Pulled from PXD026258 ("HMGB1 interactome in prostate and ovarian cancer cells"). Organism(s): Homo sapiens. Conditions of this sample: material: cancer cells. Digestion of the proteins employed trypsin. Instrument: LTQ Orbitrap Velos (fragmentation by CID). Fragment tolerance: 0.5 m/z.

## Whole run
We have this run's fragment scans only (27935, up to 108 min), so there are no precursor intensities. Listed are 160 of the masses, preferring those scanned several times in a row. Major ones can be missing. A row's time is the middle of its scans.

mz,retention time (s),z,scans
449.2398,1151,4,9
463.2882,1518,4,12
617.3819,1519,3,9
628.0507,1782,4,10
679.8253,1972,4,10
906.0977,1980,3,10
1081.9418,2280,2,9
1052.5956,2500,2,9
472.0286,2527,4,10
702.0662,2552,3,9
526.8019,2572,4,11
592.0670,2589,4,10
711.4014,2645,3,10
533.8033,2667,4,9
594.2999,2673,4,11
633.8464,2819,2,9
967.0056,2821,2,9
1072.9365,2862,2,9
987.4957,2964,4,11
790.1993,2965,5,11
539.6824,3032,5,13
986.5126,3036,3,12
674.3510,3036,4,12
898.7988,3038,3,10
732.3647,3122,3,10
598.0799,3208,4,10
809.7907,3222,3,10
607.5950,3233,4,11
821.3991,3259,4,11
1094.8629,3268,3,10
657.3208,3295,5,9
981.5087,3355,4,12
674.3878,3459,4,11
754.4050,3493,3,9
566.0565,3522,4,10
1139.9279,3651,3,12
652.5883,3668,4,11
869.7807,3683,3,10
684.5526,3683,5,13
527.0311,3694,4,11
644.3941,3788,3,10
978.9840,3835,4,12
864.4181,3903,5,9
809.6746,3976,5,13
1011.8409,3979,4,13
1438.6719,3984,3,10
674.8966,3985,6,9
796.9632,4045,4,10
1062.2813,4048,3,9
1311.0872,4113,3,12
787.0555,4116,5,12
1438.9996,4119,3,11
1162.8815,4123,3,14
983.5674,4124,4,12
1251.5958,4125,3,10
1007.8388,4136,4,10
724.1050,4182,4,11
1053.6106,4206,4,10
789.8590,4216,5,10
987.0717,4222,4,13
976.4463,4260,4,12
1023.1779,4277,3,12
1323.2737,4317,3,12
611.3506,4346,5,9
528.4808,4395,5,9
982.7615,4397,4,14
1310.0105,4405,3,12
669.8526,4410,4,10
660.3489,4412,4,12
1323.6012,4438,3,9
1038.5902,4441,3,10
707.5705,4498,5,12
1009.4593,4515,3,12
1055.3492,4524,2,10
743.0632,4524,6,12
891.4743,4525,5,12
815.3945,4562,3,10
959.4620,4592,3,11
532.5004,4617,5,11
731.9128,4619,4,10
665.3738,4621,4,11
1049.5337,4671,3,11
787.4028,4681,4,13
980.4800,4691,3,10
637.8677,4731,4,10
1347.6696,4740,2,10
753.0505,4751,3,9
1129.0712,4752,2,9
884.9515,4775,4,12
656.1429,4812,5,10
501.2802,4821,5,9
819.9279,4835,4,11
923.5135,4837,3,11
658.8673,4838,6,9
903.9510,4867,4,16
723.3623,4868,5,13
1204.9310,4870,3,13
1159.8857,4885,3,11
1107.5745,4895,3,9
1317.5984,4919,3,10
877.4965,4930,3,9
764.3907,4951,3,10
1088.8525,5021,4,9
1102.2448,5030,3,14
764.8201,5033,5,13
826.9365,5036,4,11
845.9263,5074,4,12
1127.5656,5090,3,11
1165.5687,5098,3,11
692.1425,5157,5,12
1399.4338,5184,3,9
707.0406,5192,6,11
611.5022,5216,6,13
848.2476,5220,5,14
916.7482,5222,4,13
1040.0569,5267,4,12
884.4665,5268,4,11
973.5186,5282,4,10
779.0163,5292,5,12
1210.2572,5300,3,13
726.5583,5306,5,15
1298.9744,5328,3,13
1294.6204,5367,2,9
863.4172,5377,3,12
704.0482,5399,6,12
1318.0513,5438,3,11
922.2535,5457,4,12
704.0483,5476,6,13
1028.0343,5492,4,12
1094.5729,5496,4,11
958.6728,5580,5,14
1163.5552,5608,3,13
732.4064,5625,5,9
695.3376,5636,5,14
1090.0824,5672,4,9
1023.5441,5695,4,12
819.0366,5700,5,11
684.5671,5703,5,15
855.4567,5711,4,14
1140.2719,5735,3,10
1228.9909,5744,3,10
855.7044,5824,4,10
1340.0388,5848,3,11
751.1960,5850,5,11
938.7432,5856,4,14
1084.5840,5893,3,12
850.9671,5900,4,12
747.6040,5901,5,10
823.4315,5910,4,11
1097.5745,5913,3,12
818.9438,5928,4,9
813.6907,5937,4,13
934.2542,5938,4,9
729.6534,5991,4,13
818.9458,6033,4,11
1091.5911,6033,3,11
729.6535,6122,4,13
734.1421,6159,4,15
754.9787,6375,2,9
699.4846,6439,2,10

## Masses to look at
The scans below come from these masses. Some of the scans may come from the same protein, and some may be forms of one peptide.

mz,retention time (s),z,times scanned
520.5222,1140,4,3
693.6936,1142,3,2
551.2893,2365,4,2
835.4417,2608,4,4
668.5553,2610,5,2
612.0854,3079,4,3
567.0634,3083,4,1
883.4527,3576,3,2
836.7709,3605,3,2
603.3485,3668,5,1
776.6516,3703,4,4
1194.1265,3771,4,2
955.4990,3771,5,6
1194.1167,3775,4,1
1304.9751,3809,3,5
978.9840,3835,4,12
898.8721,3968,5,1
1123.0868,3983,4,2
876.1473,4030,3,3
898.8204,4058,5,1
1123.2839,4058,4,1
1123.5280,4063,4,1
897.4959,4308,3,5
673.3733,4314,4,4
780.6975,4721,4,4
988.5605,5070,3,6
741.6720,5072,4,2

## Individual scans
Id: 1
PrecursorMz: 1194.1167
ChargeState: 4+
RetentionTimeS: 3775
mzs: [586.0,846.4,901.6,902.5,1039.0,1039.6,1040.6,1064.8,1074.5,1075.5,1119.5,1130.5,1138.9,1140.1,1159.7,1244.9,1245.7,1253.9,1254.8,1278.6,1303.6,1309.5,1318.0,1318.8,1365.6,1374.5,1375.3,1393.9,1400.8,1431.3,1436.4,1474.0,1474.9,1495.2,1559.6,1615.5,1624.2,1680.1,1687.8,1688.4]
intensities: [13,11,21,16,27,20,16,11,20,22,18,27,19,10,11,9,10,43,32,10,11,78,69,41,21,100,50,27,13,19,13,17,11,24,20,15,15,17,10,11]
Peptide candidates:
1) LLQLKSEEMQTVQQEQLLQETQALQQSFLSEKDSLLQRER [0.90]
Protein: Plectin (PLEC, Q15149)
Fragment annotation: [(901.6, "y(7)"), (1039.0, "y(17)++"), (1074.5, "y(18)++"), (1253.9, "y(21)++"), (1278.6, "y(32)+++"), (1318.0, "y(22)++"), (1374.5, "y(23)++"), (1400.8, "b(12)"), (1436.4, "y(36)+++"), (1474.0, "y(12) or y(37)+++"), (1495.2, "y(25)++"), (1559.6, "y(26)++"), (1687.8, "y(28)++")]

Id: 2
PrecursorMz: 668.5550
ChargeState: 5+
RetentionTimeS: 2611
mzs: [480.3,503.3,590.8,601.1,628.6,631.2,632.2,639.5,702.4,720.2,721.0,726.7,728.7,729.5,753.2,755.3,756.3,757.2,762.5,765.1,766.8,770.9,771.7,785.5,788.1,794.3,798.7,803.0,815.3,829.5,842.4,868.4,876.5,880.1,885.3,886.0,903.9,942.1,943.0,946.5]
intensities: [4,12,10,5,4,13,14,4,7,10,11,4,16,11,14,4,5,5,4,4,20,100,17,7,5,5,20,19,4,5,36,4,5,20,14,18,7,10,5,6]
Peptide candidates:
1) MQAVQEATRLKAEAELLQQQKELAQEQAR [0.90]
Protein: Plectin (PLEC, Q15149)
Fragment annotation: [(503.3, "y(4)"), (590.8, "b(16)+++"), (631.2, "y(5)"), (702.4, "y(6)"), (815.3, "y(7)"), (842.4, "y(14)++ or b(22)+++"), (880.1, "b(23)+++"), (885.3, "b(16)++ or y(23)+++"), (942.1, "y(16)++ or b(17)++")]

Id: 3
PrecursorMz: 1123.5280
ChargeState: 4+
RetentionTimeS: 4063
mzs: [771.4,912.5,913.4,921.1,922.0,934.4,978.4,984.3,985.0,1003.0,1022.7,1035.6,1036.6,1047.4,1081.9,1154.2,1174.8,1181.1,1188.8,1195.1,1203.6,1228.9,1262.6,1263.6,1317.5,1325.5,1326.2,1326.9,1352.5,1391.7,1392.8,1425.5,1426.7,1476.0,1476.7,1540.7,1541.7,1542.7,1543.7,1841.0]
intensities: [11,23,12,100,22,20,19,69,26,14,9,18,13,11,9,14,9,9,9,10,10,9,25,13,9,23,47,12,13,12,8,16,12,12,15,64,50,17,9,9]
Peptide candidates:
1) GYFDEEMNRVLADPSDDTKGFFDPNTHENLTYLQLLER at M+1 [0.90]
Protein: Plectin (PLEC, Q15149)
Fragment annotation: [(771.4, "y(6)"), (921.1, "y(15)++"), (934.4, "y(7)"), (984.3, "y(25)+++"), (1022.7, "y(26)+++"), (1035.6, "y(8)"), (1036.6, "y(8) 13C"), (1154.2, "y(19)++"), (1262.6, "y(10)"), (1263.6, "y(10) 13C"), (1325.5, "b(23)++"), (1326.2, "y(22)++"), (1391.7, "y(11)"), (1392.8, "y(11) 13C"), (1425.5, "b(12)"), (1476.0, "y(25)++"), (1540.7, "b(13)"), (1541.7, "b(13) 13C"), (1841.0, "y(15)")]

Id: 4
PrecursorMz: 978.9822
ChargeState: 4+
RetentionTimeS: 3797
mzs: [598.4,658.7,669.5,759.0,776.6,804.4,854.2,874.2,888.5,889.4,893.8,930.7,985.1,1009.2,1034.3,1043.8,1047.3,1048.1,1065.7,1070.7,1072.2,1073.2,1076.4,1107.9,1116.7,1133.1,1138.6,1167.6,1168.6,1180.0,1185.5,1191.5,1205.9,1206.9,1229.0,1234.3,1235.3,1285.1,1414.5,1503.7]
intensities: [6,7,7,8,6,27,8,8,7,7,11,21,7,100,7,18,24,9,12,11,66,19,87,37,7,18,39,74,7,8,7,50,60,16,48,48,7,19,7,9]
Peptide candidates:
1) TQLASWSDPTEETGPVAGILDTETLEKVSITEAMHR [0.90]
Protein: Plectin (PLEC, Q15149)
Fragment annotation: [(669.5, "b(6)-H2O"), (804.4, "y(22)+++"), (889.4, "b(8)"), (930.7, "y(16)++"), (1009.2, "y(28)+++"), (1043.8, "y(18)++"), (1047.3, "y(29)+++"), (1072.2, "y(19)++"), (1076.4, "y(30)+++ or b(21)-H2O++"), (1107.9, "y(20)++"), (1138.6, "y(31)+++"), (1167.6, "y(32)+++"), (1205.9, "y(22)++"), (1229.0, "y(34)+++"), (1234.3, "y(23)++"), (1285.1, "y(24)++"), (1503.7, "b(14)")]

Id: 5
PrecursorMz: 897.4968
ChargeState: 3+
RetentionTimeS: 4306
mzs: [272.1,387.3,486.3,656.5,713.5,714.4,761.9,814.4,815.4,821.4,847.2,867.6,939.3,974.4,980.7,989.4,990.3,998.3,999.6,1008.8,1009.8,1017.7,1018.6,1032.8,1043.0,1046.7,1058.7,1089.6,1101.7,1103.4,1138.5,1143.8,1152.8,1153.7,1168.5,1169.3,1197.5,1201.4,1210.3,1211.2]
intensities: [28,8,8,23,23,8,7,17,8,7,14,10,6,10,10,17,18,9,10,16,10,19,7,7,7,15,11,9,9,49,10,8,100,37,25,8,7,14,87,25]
Peptide candidates:
1) ELIPTEEALRLLDAQLATGGIVDPR [0.90]
Protein: Plectin (PLEC, Q15149)
Fragment annotation: [(272.1, "y(2)"), (387.3, "y(3)"), (486.3, "y(4)"), (656.5, "y(6)"), (713.5, "y(7) or y(14)++"), (814.4, "y(8)"), (815.4, "y(8) 13C"), (847.2, "b(15)++"), (867.6, "y(9)-H2O"), (939.3, "b(17)++"), (980.7, "b(18)-H2O++ or y(10)-H2O"), (989.4, "b(18)++"), (1046.7, "b(20)++"), (1103.4, "b(21)++"), (1143.8, "b(22)-H2O++"), (1152.8, "b(22)++ or b(10)"), (1168.5, "y(22)++"), (1201.4, "b(23)-H2O++"), (1210.3, "b(23)++")]

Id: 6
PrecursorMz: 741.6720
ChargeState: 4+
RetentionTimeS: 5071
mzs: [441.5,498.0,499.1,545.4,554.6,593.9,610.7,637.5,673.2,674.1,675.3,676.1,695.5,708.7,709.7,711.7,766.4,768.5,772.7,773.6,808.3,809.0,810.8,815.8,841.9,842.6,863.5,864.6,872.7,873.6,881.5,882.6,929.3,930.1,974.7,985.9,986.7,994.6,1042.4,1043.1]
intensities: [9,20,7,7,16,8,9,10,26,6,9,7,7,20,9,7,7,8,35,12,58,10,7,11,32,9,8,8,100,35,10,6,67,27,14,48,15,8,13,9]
Peptide candidates:
1) QLLSPGTALILLEAQAASGFLLDPVRNR [0.90]
Protein: Plectin (PLEC, Q15149)
Fragment annotation: [(441.5, "b(9)++"), (498.0, "b(10)++"), (554.6, "b(11)++"), (593.9, "y(10)++"), (637.5, "y(11)++"), (673.2, "y(12)++"), (768.5, "b(8)"), (772.7, "y(14)++"), (808.3, "y(15)++"), (810.8, "b(16)++"), (841.9, "y(24)+++"), (863.5, "b(9)-H2O or y(16)-H2O++"), (872.7, "y(16)++"), (881.5, "b(9)"), (882.6, "b(9) 13C"), (929.3, "y(17)++"), (985.9, "y(18)++"), (994.6, "b(10)"), (1042.4, "y(19)++")]

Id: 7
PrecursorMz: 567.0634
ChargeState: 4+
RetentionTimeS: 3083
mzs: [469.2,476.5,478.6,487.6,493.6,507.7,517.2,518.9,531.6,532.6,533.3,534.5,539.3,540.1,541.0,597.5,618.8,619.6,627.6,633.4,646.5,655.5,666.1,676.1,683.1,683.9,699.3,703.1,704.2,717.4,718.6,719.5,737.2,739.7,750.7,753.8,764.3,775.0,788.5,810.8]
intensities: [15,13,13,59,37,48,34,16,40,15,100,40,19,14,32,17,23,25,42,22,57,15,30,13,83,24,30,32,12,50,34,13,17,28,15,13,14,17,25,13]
Peptide candidates:
1) (-17.03)-QRAEAERVLAEKLAAIGEATR [0.99]
Protein: Plectin (PLEC, Q15149)
Fragment annotation: [(518.9, "b(9)++"), (533.3, "y(5)"), (534.5, "y(5) 13C"), (539.3, "b(5)"), (618.8, "b(11)++"), (646.5, "y(6)"), (683.1, "b(12)++"), (717.4, "y(7)"), (739.7, "b(13)++"), (775.0, "b(14)++"), (788.5, "y(8)")]

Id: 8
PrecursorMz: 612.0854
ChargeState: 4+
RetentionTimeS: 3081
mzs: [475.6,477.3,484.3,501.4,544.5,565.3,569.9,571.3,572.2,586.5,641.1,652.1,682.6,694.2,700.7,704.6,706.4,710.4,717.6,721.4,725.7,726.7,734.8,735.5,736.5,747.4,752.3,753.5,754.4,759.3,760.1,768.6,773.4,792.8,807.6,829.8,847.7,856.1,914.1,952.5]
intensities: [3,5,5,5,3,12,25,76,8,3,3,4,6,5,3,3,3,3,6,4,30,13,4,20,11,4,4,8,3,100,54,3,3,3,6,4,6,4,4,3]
Peptide candidates:
1) AVTGYKDPYSGKLISLFQAMKK [0.99]
Protein: Plectin (PLEC, Q15149)
Fragment annotation: [(477.3, "y(4)"), (565.3, "y(15)-H2O+++ or b(16)+++"), (571.3, "y(15)+++"), (725.7, "y(19)+++ or y(13)++"), (735.5, "b(7) or y(6)-NH3"), (747.4, "b(14)++"), (752.3, "y(6)"), (753.5, "y(20)-H2O+++ or y(20)-NH3+++"), (759.3, "y(20)+++"), (807.6, "y(14)++"), (856.1, "y(15)++"), (952.5, "y(8)")]

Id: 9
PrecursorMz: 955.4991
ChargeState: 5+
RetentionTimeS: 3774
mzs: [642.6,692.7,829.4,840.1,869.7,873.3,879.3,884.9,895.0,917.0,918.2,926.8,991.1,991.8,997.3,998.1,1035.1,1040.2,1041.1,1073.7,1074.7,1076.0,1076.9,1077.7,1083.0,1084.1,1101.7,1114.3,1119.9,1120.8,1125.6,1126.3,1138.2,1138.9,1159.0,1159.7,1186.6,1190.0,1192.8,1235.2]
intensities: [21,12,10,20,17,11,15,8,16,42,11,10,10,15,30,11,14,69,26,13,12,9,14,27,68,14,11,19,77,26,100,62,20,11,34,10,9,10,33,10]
Peptide candidates:
1) LLQLKSEEMQTVQQEQLLQETQALQQSFLSEKDSLLQRER [0.60]
Protein: Plectin (PLEC, Q15149), if the peptide is right
Fragment annotation: [(997.3, "y(25)+++"), (1040.2, "y(26)+++"), (1083.0, "y(27)+++"), (1125.6, "y(28)+++")]

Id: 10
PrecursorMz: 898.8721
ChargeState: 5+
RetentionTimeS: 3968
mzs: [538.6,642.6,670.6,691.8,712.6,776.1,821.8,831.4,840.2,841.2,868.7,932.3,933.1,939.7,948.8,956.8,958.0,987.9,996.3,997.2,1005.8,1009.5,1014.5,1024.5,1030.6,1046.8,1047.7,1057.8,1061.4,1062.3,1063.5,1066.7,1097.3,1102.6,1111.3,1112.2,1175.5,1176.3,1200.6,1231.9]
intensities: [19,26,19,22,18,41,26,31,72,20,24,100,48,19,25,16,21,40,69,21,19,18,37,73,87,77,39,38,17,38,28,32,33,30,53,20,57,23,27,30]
Peptide candidates:
1) LLQLKSEEMQTVQQEQLLQETQALQQSFLSEKDSLLQR at M+2 [0.65]
Protein: Plectin (PLEC, Q15149), if the peptide is right
Fragment annotation: [(538.6, "y(9)++"), (776.1, "y(13)++"), (932.3, "y(16)++"), (958.0, "b(16)++"), (996.3, "y(17)++"), (1030.6, "y(26)+++"), (1046.8, "y(18)++"), (1063.5, "y(27)+++"), (1097.3, "y(28)+++"), (1111.3, "y(19)++"), (1175.5, "y(20)++"), (1200.6, "b(10)"), (1231.9, "y(21)++")]

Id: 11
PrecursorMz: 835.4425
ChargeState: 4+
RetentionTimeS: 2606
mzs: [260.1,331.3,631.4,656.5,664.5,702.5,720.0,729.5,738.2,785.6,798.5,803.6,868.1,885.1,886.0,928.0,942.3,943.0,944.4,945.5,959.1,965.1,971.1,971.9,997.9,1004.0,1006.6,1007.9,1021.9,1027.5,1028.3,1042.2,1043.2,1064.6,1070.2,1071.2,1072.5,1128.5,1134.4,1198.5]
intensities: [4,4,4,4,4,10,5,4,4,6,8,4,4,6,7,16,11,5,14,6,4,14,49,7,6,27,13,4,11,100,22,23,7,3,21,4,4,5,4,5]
Peptide candidates:
1) MQAVQEATRLKAEAELLQQQKELAQEQAR [0.90]
Protein: Plectin (PLEC, Q15149)
Fragment annotation: [(260.1, "b(2)"), (631.4, "y(5)"), (664.5, "b(12)++"), (702.5, "y(6)"), (785.6, "y(13)++"), (928.0, "y(24)+++"), (942.3, "y(16)++ or b(17)++"), (944.4, "y(8)"), (945.5, "y(8) 13C"), (1006.6, "y(17)++"), (1027.5, "y(27)+++"), (1042.2, "y(18)++"), (1070.2, "b(19)++ or y(28)+++"), (1072.5, "y(9)"), (1128.5, "b(10)")]

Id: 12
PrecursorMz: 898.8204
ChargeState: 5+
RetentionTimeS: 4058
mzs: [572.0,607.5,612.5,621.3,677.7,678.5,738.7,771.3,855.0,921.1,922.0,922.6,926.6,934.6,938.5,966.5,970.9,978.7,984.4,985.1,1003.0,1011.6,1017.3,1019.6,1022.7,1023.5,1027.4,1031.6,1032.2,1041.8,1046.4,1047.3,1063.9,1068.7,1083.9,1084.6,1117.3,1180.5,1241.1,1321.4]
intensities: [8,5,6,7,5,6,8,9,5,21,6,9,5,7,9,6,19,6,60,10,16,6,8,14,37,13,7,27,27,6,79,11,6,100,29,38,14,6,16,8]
Peptide candidates:
1) GYFDEEMNRVLADPSDDTKGFFDPNTHENLTYLQLLER [0.90]
Protein: Plectin (PLEC, Q15149)
Fragment annotation: [(572.0, "b(9)++"), (621.3, "b(10)++"), (771.3, "y(6) or b(13)++"), (934.6, "y(7)"), (984.4, "y(25)+++"), (1022.7, "y(26)+++"), (1046.4, "y(27)+++")]

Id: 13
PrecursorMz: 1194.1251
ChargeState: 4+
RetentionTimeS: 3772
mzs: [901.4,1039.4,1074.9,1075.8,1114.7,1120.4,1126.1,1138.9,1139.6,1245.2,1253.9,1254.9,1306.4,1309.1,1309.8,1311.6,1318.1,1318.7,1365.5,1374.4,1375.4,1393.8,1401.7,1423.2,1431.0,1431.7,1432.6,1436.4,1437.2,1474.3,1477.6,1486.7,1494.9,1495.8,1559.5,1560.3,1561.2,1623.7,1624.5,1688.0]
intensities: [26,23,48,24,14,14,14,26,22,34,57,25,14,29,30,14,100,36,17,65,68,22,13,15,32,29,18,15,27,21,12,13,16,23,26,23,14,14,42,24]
The same precursor as scan 1 and at about the same time. Shared peaks include scan 1's y(7), y(18)++, y(21)++, y(22)++, y(23)++, y(25)++, y(26)++ and y(36)+++.
Peptide candidates:
1) LLQLKSEEMQTVQQEQLLQETQALQQSFLSEKDSLLQRER [0.90]
Protein: Plectin (PLEC, Q15149)
Fragment annotation: [(901.4, "y(7)"), (1074.9, "y(18)++"), (1138.9, "y(19)++"), (1253.9, "y(21)++"), (1318.1, "y(22)++"), (1374.4, "y(23)++"), (1431.0, "y(24)++"), (1436.4, "y(36)+++"), (1494.9, "y(25)++"), (1559.5, "y(26)++"), (1623.7, "y(27)++")]

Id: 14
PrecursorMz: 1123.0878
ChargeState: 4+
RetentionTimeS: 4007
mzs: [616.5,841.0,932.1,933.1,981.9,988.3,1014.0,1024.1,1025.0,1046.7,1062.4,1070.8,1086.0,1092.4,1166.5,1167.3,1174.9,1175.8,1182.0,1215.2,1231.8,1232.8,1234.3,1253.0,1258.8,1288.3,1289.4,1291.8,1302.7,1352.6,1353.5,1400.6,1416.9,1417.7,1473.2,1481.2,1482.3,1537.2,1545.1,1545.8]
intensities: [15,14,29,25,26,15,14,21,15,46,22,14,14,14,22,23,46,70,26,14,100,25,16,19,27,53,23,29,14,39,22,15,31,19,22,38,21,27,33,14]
Peptide candidates:
1) LLQLKSEEMQTVQQEQLLQETQALQQSFLSEKDSLLQR at M+1 [0.90]
Protein: Plectin (PLEC, Q15149)
Fragment annotation: [(616.5, "y(5)"), (932.1, "y(16)++"), (988.3, "y(8)"), (1014.0, "b(17)++"), (1046.7, "y(18)++"), (1070.8, "b(18)++"), (1174.9, "y(20)++"), (1231.8, "y(21)++"), (1288.3, "y(22)++"), (1291.8, "b(33)+++"), (1352.6, "y(23)++"), (1400.6, "b(12)"), (1416.9, "y(24)++"), (1481.2, "y(25)++"), (1545.1, "y(26)++")]

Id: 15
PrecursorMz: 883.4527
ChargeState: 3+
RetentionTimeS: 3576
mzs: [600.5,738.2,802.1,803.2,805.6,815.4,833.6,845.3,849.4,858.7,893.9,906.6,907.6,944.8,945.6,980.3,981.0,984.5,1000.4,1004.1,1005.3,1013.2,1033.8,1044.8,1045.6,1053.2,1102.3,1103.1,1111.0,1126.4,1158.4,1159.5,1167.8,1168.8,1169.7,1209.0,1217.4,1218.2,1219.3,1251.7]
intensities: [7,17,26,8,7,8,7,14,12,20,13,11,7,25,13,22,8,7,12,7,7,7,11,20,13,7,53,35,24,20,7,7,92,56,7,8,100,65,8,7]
Peptide candidates:
1) SQVMDEATALQLREGLTSIEEVTK [0.99]
Protein: Plectin (PLEC, Q15149)
Fragment annotation: [(738.2, "y(13)++"), (802.1, "y(14)++"), (805.6, "y(7)"), (815.4, "b(15)++"), (845.3, "b(8)-NH3"), (849.4, "y(15)-H2O++"), (858.7, "y(15)++"), (893.9, "y(16)++"), (906.6, "y(8)"), (907.6, "y(8) 13C"), (944.8, "y(17)++"), (980.3, "y(18)++"), (1044.8, "y(19)++"), (1102.3, "y(20)++"), (1167.8, "y(21)++"), (1217.4, "y(22)++"), (1251.7, "b(23)++")]

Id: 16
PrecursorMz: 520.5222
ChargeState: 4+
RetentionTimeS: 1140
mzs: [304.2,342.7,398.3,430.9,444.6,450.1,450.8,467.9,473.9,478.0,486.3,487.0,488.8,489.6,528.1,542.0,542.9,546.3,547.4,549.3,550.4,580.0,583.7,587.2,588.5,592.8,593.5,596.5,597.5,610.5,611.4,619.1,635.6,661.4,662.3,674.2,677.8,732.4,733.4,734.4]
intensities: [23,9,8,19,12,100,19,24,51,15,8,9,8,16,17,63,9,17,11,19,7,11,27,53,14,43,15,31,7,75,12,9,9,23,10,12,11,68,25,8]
Peptide candidates:
1) RRLEEQAAQHKADIEER [0.99]
Protein: Plectin (PLEC, Q15149)
Fragment annotation: [(304.2, "y(2)"), (342.7, "b(5)++"), (398.3, "a(3)"), (430.9, "y(7)++"), (450.1, "b(11)+++"), (473.9, "b(12)+++"), (478.0, "b(8)++"), (542.0, "b(9)++"), (546.3, "y(4)"), (592.8, "b(15)+++"), (610.5, "b(10)++"), (661.4, "y(5)"), (662.3, "y(5) 13C"), (732.4, "y(6)"), (733.4, "y(6) 13C")]

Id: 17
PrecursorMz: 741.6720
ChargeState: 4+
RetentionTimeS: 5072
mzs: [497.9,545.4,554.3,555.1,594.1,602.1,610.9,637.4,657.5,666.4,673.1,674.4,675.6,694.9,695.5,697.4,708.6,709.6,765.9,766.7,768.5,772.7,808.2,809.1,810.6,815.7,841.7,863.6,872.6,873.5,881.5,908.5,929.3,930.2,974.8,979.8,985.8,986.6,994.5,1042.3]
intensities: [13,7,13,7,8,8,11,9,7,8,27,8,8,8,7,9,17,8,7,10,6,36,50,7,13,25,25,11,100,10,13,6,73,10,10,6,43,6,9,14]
Same precursor as scan 6 and at about the same time. The peaks in common include scan 6's y(12)++, y(14)++, y(15)++, y(16)++, y(17)++, y(18)++, y(19)++ and y(24)+++.
Peptide candidates:
1) QLLSPGTALILLEAQAASGFLLDPVRNR [0.99]
Protein: Plectin (PLEC, Q15149)
Fragment annotation: [(594.1, "y(10)++"), (637.4, "y(11)++"), (657.5, "y(18)+++"), (673.1, "y(12)++"), (697.4, "b(7)"), (708.6, "y(13)++"), (765.9, "b(15)-H2O++"), (768.5, "b(8)"), (772.7, "y(14)++"), (808.2, "y(15)++"), (810.6, "b(16)++"), (841.7, "y(24)+++"), (863.6, "y(16)-H2O++ or b(9)-H2O"), (872.6, "y(16)++"), (881.5, "b(9)"), (929.3, "y(17)++"), (985.8, "y(18)++"), (994.5, "b(10)"), (1042.3, "y(19)++")]

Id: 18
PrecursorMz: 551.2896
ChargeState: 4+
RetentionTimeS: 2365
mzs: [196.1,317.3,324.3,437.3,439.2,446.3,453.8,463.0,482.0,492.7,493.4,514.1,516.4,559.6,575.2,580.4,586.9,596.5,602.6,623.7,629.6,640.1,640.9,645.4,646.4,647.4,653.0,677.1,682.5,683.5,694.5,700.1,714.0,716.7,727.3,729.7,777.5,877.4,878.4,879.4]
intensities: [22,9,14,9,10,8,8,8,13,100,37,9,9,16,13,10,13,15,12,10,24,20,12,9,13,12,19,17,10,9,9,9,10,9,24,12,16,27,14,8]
Peptide candidates:
1) QRLEAEAGRFRELAEEAAR [0.95]
Protein: Plectin (PLEC, Q15149)
Fragment annotation: [(317.3, "y(3)"), (446.3, "y(4)"), (492.7, "y(13)+++"), (559.6, "y(15)+++"), (575.2, "y(5)"), (640.1, "y(17)+++"), (646.4, "y(6)"), (727.3, "b(6)")]

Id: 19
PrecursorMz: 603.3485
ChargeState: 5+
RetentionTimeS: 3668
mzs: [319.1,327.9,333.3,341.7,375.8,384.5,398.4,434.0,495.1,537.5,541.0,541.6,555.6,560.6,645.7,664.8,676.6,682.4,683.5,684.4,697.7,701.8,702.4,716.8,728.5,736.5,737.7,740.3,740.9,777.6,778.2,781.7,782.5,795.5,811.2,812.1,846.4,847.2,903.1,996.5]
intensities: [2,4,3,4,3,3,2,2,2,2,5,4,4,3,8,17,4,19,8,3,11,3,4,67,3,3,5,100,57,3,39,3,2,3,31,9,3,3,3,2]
Peptide candidates:
1) ALRGANVIAGVWLEEAGQKLSIYNALKK [0.90]
Protein: Plectin (PLEC, Q15149)
Fragment annotation: [(434.0, "b(9)++"), (664.8, "y(17)+++"), (682.4, "b(7)"), (683.5, "b(7) 13C"), (697.7, "y(18)+++"), (716.8, "y(19)+++"), (736.5, "y(6)"), (740.3, "y(20)+++"), (777.6, "b(8)-H2O"), (778.2, "y(21)+++"), (795.5, "b(8)"), (811.2, "y(22)+++"), (903.1, "y(16)++")]

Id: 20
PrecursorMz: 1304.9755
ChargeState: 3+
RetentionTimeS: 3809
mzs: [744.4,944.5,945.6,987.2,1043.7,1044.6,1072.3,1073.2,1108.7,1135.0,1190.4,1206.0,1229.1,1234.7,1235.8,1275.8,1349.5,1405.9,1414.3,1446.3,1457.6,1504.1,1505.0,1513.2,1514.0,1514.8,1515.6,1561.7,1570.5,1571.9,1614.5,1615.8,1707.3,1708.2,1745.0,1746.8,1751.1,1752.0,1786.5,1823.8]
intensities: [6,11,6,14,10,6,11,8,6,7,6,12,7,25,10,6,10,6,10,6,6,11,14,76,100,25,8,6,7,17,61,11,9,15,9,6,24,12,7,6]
Peptide candidates:
1) TQLASWSDPTEETGPVAGILDTETLEKVSITEAMHR [0.90]
Protein: Plectin (PLEC, Q15149)
Fragment annotation: [(744.4, "y(6)"), (944.5, "y(8)"), (945.6, "y(8) 13C"), (987.2, "y(17)++"), (1043.7, "y(9) or y(18)++"), (1072.3, "y(19)++"), (1206.0, "y(22)++"), (1275.8, "y(24)-H2O++"), (1349.5, "y(25)++"), (1513.2, "y(28)++"), (1514.8, "y(13)"), (1515.6, "y(13) 13C"), (1570.5, "y(29)++"), (1707.3, "y(31)++"), (1745.0, "y(15)")]

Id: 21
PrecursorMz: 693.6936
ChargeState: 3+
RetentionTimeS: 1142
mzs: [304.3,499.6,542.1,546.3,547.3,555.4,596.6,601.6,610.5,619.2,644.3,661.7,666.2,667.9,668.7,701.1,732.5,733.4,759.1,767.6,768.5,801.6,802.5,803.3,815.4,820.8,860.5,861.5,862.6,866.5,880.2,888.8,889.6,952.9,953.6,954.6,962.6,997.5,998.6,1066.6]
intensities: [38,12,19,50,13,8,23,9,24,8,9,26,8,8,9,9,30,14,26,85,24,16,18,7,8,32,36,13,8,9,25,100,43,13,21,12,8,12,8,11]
The same neutral mass as scan 16, at another charge and at about the same time. Recurring here: that scan's b(9)++, b(10)++, y(2), y(4) and y(6).
Peptide candidates:
1) RRLEEQAAQHKADIEER [0.99]
Protein: Plectin (PLEC, Q15149)
Fragment annotation: [(304.3, "y(2)"), (499.6, "y(8)++"), (542.1, "b(9)++"), (546.3, "y(4)"), (547.3, "y(4) 13C"), (555.4, "b(4)"), (601.6, "b(10)-H2O++"), (610.5, "b(10)++"), (644.3, "y(5)-NH3"), (701.1, "b(12)-H2O++"), (732.5, "y(6)"), (733.4, "y(6) 13C"), (767.6, "b(13)++"), (860.5, "y(7)"), (861.5, "y(7) 13C"), (866.5, "b(7)-NH3"), (888.8, "b(15)++"), (997.5, "y(8)"), (998.6, "y(8) 13C")]

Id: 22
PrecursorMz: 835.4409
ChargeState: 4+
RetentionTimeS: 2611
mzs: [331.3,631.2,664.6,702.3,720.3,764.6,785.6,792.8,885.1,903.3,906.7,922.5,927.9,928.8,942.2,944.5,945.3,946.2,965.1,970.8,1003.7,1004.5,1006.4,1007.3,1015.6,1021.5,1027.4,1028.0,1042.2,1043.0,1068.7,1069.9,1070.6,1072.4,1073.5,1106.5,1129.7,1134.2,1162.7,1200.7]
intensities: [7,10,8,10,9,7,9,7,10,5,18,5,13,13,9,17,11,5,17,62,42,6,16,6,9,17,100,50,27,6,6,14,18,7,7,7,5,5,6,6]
The same precursor as scan 11 and at about the same time. Recurring here: scan 11's y(5), y(6), y(8), y(9), y(13)++, y(18)++, y(24)+++ and y(27)+++.
Peptide candidates:
1) MQAVQEATRLKAEAELLQQQKELAQEQAR [0.99]
Protein: Plectin (PLEC, Q15149)
Fragment annotation: [(331.3, "b(3)"), (631.2, "y(5)"), (702.3, "y(6)"), (764.6, "b(14)++"), (785.6, "y(13)++"), (885.1, "y(23)+++"), (906.7, "y(15)++"), (927.9, "y(24)+++"), (942.2, "y(16)++ or b(17)++"), (944.5, "y(8)"), (945.3, "y(8) 13C"), (970.8, "y(25)+++"), (1003.7, "y(26)+++"), (1006.4, "y(17)++ or b(18)++"), (1027.4, "y(27)+++"), (1042.2, "y(18)++"), (1069.9, "b(19)++ or y(28)+++"), (1072.4, "y(9)"), (1134.2, "b(20)++"), (1162.7, "y(20)++"), (1200.7, "y(10)")]

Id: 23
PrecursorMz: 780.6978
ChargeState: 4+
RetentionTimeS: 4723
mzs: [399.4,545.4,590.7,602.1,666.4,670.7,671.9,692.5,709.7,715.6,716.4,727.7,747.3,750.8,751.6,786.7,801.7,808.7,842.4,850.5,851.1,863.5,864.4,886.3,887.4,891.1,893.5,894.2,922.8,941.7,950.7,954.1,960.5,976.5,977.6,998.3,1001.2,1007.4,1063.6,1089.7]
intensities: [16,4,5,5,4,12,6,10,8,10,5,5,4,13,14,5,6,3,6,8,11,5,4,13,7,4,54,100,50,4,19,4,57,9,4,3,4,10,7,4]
Compared with scan 6, this peptide measures about 156.10 Da heavier. Shifted by that mass, divided by the ion's charge: scan 6's y(11)++ to 715.6 (y(12)++ here), y(12)++ to 750.8 (y(13)++ here), y(14)++ to 850.5 (y(15)++ here), y(15)++ to 886.3 (y(16)++ here), y(16)++ to 950.7 (y(17)++ here).
Peptide candidates:
1) QLLSPGTALILLEAQAASGFLLDPVRNRR [0.99]
Protein: Plectin (PLEC, Q15149)
Fragment annotation: [(399.4, "y(6)++"), (715.6, "y(12)++"), (750.8, "y(13)++"), (786.7, "y(14)++"), (801.7, "b(16)-H2O++"), (850.5, "y(15)++"), (863.5, "b(9)-H2O"), (886.3, "y(16)++"), (893.5, "y(25)+++"), (922.8, "y(26)+++"), (950.7, "y(17)++"), (960.5, "y(27)+++"), (976.5, "b(10)-H2O"), (1007.4, "y(18)++"), (1063.6, "y(19)++"), (1089.7, "b(11)-H2O")]

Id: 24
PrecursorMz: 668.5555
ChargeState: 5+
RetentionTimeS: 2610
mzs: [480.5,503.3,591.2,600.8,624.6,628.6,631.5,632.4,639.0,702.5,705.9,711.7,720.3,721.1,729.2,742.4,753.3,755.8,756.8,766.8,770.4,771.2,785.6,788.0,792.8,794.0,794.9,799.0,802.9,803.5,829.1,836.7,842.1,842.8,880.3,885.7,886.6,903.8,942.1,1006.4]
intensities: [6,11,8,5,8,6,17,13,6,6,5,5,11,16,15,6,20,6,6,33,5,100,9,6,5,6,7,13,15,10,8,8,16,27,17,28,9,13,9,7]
Same neutral mass as scan 11, at another charge and at about the same time. Recurring here: scan 11's y(5), y(6) and y(13)++.
Peptide candidates:
1) MQAVQEATRLKAEAELLQQQKELAQEQAR [0.90]
Protein: Plectin (PLEC, Q15149)
Fragment annotation: [(503.3, "y(4)"), (600.8, "y(10)++"), (631.5, "y(5)"), (702.5, "y(6)"), (729.2, "b(13)++ or y(12)++"), (785.6, "y(13)++"), (829.1, "b(15)++"), (842.1, "y(14)++"), (885.7, "b(16)++"), (903.8, "b(24)+++"), (942.1, "y(16)++ or b(17)++")]

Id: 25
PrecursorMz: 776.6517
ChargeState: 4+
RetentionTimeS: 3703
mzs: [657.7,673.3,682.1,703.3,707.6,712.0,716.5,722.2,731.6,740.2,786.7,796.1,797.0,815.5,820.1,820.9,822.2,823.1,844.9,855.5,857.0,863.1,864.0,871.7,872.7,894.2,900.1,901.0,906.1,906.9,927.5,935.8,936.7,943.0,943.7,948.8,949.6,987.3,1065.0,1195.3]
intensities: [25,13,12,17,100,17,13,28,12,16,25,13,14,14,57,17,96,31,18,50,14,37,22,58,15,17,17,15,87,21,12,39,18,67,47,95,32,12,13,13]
Peptide candidates:
1) FLQEEAEKMKQVAEEAARLSVAAQEAAR [0.99]
Protein: Plectin (PLEC, Q15149)
Fragment annotation: [(657.7, "y(13)++"), (682.1, "b(11)++"), (716.5, "y(7)"), (722.2, "y(14)++"), (731.6, "b(12)++"), (786.7, "y(15)++"), (797.0, "b(21)+++"), (815.5, "y(8)"), (820.1, "y(23)+++"), (822.2, "y(16)++"), (871.7, "y(17)++"), (906.1, "y(25)+++"), (935.8, "y(18)++"), (948.8, "y(26)+++"), (1065.0, "y(20)++")]

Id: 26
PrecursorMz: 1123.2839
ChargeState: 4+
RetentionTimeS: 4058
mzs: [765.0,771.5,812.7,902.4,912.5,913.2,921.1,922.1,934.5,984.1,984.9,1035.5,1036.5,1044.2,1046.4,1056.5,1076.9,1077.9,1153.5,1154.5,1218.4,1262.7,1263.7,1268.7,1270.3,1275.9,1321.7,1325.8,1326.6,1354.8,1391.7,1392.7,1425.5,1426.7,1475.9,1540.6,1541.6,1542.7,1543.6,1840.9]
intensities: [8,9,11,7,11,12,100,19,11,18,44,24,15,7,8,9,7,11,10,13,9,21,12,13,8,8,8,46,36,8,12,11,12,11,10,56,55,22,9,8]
Same neutral mass as scan 12, at another charge and at about the same time. The peaks in common include scan 12's y(7), y(25)+++ and y(27)+++.
Peptide candidates:
1) GYFDEEMNRVLADPSDDTKGFFDPNTHENLTYLQLLER [0.90]
Protein: Plectin (PLEC, Q15149)
Fragment annotation: [(765.0, "y(12)++"), (771.5, "y(6)"), (812.7, "y(20)+++"), (921.1, "y(15)++"), (934.5, "y(7)"), (984.1, "y(25)+++"), (1035.5, "y(8)"), (1036.5, "y(8) 13C"), (1046.4, "y(27)+++"), (1076.9, "b(28)+++"), (1154.5, "y(19)++"), (1218.4, "y(20)++"), (1262.7, "y(10)"), (1263.7, "y(10) 13C"), (1268.7, "y(21)++"), (1325.8, "b(23)++ or y(22)++"), (1391.7, "y(11)"), (1392.7, "y(11) 13C"), (1425.5, "b(12)"), (1475.9, "y(25)++"), (1540.6, "b(13)"), (1541.6, "b(13) 13C"), (1840.9, "y(15)")]

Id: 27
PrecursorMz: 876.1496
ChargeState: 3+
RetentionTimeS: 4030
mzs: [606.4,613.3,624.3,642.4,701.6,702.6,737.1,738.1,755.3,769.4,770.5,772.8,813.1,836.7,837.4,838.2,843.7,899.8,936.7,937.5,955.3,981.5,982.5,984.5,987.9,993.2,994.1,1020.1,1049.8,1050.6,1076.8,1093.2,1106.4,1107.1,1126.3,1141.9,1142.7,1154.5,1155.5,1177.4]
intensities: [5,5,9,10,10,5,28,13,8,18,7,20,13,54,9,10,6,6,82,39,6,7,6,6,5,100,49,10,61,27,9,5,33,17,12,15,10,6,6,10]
Peptide candidates:
1) ATTAALLLEAQAATGFLVDPVRNQR [0.90]
Protein: Plectin (PLEC, Q15149)
Fragment annotation: [(642.4, "b(7)"), (701.6, "y(12)++"), (737.1, "y(13)++"), (755.3, "b(8)"), (769.4, "y(6)"), (770.5, "y(6) 13C"), (772.8, "y(14)++"), (836.7, "y(15)++"), (936.7, "y(17)++"), (955.3, "b(10)"), (993.2, "y(18)++"), (1049.8, "y(19)++"), (1106.4, "y(20)++"), (1141.9, "y(21)++"), (1154.5, "b(12)"), (1177.4, "y(22)++")]

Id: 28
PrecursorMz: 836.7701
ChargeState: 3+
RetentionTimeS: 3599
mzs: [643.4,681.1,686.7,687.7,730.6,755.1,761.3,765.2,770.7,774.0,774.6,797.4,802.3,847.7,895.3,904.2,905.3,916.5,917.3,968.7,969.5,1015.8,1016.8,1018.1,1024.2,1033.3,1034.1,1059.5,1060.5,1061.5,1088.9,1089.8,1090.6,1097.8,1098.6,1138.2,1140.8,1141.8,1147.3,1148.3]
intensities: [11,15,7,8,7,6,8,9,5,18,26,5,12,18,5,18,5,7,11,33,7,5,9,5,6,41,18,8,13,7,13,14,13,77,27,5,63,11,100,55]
Peptide candidates:
1) SQVEEELFSVRVQMEELSKLK [0.90]
Protein: Plectin (PLEC, Q15149)
Fragment annotation: [(681.1, "y(11)++"), (730.6, "y(12)++"), (765.2, "y(19)+++ or y(13)-H2O++"), (774.0, "y(13)++"), (797.4, "b(7)-H2O"), (847.7, "y(14)++"), (904.2, "y(15)++"), (968.7, "y(16)++"), (1033.3, "y(17)++"), (1097.8, "y(18)++"), (1138.2, "y(19)-H2O++"), (1147.3, "y(19)++")]

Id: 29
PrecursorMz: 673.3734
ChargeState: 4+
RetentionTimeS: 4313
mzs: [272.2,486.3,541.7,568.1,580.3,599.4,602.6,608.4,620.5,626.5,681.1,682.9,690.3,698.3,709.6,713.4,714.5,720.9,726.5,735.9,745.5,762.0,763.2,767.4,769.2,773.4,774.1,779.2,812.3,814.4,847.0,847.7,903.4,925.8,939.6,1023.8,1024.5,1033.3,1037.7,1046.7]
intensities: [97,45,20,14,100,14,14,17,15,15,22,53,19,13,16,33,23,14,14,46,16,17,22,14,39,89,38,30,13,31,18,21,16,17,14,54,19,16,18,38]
The same neutral mass as scan 5, in a different charge state and at about the same time. Recurring here: that scan's b(15)++, b(20)++, y(2), y(4) and y(8).
Peptide candidates:
1) ELIPTEEALRLLDAQLATGGIVDPR [0.99]
Protein: Plectin (PLEC, Q15149)
Fragment annotation: [(272.2, "y(2)"), (486.3, "y(4)"), (599.4, "y(5) or y(12)++"), (681.1, "b(12)-H2O++"), (690.3, "b(12)++"), (713.4, "y(7)"), (774.1, "b(14)-H2O++"), (779.2, "y(22)+++"), (812.3, "b(7)"), (814.4, "y(8)"), (847.0, "b(15)++"), (903.4, "b(16)++"), (1037.7, "b(20)-H2O++"), (1046.7, "b(20)++")]

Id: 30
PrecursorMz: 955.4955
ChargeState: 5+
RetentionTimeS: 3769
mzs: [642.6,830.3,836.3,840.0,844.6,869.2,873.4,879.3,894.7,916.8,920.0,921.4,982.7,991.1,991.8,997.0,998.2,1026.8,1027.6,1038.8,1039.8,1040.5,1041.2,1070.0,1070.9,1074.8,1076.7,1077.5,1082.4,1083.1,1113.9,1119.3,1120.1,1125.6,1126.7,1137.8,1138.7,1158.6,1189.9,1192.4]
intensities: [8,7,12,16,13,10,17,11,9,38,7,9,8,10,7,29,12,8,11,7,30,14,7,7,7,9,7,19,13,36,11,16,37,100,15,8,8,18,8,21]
Peptide candidates:
1) LLQLKSEEMQTVQQEQLLQETQALQQSFLSEKDSLLQRER [0.90]
Protein: Plectin (PLEC, Q15149)
Fragment annotation: [(836.3, "y(21)+++"), (916.8, "y(23)+++"), (982.7, "y(16)++"), (997.0, "y(25)+++"), (1074.8, "y(18)++"), (1125.6, "y(28)+++"), (1138.7, "y(19)++"), (1158.6, "y(29)+++")]

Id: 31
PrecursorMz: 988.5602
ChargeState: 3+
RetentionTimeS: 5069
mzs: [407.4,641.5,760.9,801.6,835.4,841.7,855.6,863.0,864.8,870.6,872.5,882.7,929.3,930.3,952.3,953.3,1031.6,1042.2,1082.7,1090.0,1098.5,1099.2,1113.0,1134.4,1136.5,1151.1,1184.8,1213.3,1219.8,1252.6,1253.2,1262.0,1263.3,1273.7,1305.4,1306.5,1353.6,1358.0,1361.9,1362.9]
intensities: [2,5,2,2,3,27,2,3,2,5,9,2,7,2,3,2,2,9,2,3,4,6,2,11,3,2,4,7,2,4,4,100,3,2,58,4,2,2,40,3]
Same neutral mass as scan 6, in a different charge state and at about the same time. Shared peaks include scan 6's y(16)++, y(17)++, y(19)++ and y(24)+++.
Peptide candidates:
1) QLLSPGTALILLEAQAASGFLLDPVRNR [0.90]
Protein: Plectin (PLEC, Q15149)
Fragment annotation: [(641.5, "y(5)"), (801.6, "b(16)-H2O++"), (841.7, "y(24)+++"), (870.6, "y(25)+++"), (872.5, "y(16)++"), (929.3, "y(17)++"), (1042.2, "y(19)++"), (1098.5, "y(20)++"), (1134.4, "y(21)++"), (1184.8, "y(22)++"), (1213.3, "y(23)++"), (1262.0, "y(24)++"), (1273.7, "y(11)"), (1305.4, "y(25)++"), (1361.9, "y(26)++")]

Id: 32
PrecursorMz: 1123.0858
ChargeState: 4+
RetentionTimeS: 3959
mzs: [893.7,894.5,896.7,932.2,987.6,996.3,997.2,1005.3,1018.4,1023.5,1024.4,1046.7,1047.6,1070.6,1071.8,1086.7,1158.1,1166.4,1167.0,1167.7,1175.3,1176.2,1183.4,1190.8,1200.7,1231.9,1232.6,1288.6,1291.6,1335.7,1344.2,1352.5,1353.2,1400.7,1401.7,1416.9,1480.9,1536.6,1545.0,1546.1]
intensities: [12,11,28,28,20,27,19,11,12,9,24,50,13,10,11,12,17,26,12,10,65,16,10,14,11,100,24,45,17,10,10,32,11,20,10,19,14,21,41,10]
Peptide candidates:
1) LLQLKSEEMQTVQQEQLLQETQALQQSFLSEKDSLLQR at M+1 [0.70]
Protein: Plectin (PLEC, Q15149), if the peptide is right
Fragment annotation: [(893.7, "b(15)++"), (896.7, "y(15)++"), (932.2, "y(16)++"), (996.3, "y(17)++"), (1046.7, "y(18)++"), (1070.6, "b(18)++"), (1175.3, "y(20)++"), (1200.7, "b(10)"), (1231.9, "y(21)++"), (1288.6, "y(22)++"), (1335.7, "y(11)"), (1352.5, "y(23)++"), (1400.7, "b(12)"), (1401.7, "b(12) 13C"), (1416.9, "y(24)++"), (1480.9, "y(25)++"), (1545.0, "y(26)++")]

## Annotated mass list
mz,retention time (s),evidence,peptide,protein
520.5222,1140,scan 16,RRLEEQAAQHKADIEER,PLEC
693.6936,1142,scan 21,RRLEEQAAQHKADIEER,PLEC
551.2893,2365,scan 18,QRLEAEAGRFRELAEEAAR,PLEC
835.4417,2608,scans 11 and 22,MQAVQEATRLKAEAELLQQQKELAQEQAR,PLEC
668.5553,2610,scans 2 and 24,MQAVQEATRLKAEAELLQQQKELAQEQAR,PLEC
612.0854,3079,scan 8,AVTGYKDPYSGKLISLFQAMKK,PLEC
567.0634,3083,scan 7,(-17.03)-QRAEAERVLAEKLAAIGEATR,PLEC
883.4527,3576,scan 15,SQVMDEATALQLREGLTSIEEVTK,PLEC
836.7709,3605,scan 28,SQVEEELFSVRVQMEELSKLK,PLEC
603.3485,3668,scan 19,ALRGANVIAGVWLEEAGQKLSIYNALKK,PLEC
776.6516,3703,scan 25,FLQEEAEKMKQVAEEAARLSVAAQEAAR,PLEC
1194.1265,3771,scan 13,LLQLKSEEMQTVQQEQLLQETQALQQSFLSEKDSLLQRER,PLEC
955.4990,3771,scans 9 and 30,LLQLKSEEMQTVQQEQLLQETQALQQSFLSEKDSLLQRER,PLEC
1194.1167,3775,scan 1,LLQLKSEEMQTVQQEQLLQETQALQQSFLSEKDSLLQRER,PLEC
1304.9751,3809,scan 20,TQLASWSDPTEETGPVAGILDTETLEKVSITEAMHR,PLEC
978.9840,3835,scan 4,TQLASWSDPTEETGPVAGILDTETLEKVSITEAMHR,PLEC
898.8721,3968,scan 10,LLQLKSEEMQTVQQEQLLQETQALQQSFLSEKDSLLQR at M+2 (uncertain),"PLEC, if the peptide is right"
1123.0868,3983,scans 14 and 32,LLQLKSEEMQTVQQEQLLQETQALQQSFLSEKDSLLQR at M+1,PLEC
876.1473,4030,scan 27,ATTAALLLEAQAATGFLVDPVRNQR,PLEC
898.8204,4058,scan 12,GYFDEEMNRVLADPSDDTKGFFDPNTHENLTYLQLLER,PLEC
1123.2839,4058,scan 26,GYFDEEMNRVLADPSDDTKGFFDPNTHENLTYLQLLER,PLEC
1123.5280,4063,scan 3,GYFDEEMNRVLADPSDDTKGFFDPNTHENLTYLQLLER at M+1,PLEC
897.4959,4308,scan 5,ELIPTEEALRLLDAQLATGGIVDPR,PLEC
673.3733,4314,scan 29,ELIPTEEALRLLDAQLATGGIVDPR,PLEC
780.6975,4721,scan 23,QLLSPGTALILLEAQAASGFLLDPVRNRR,PLEC
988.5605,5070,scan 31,QLLSPGTALILLEAQAASGFLLDPVRNR,PLEC
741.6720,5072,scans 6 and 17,QLLSPGTALILLEAQAASGFLLDPVRNR,PLEC

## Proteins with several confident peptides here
- Scans 1, 2, 3, 4, 5, 6, 7, 8, 11, 12, 13, 14, 15, 16, 17, 18, 19, 20, 21, 22, 23, 24, 25, 26, 27, 28, 29, 30 and 31: 17 peptides of Plectin (PLEC, Q15149). These scans cover residues 1924-1942, 1964-1984, 2015-2031, 2361-2381, 2402-2429, 2453-2481, 2605-2644, 2856-2884, 2970-3007, 3156-3183, 3519-3543, 3926-3950, 4037-4060, 4147-4168 and 4402-4437 of its 4684 residues. Scans 9, 10 and 32 may belong here too.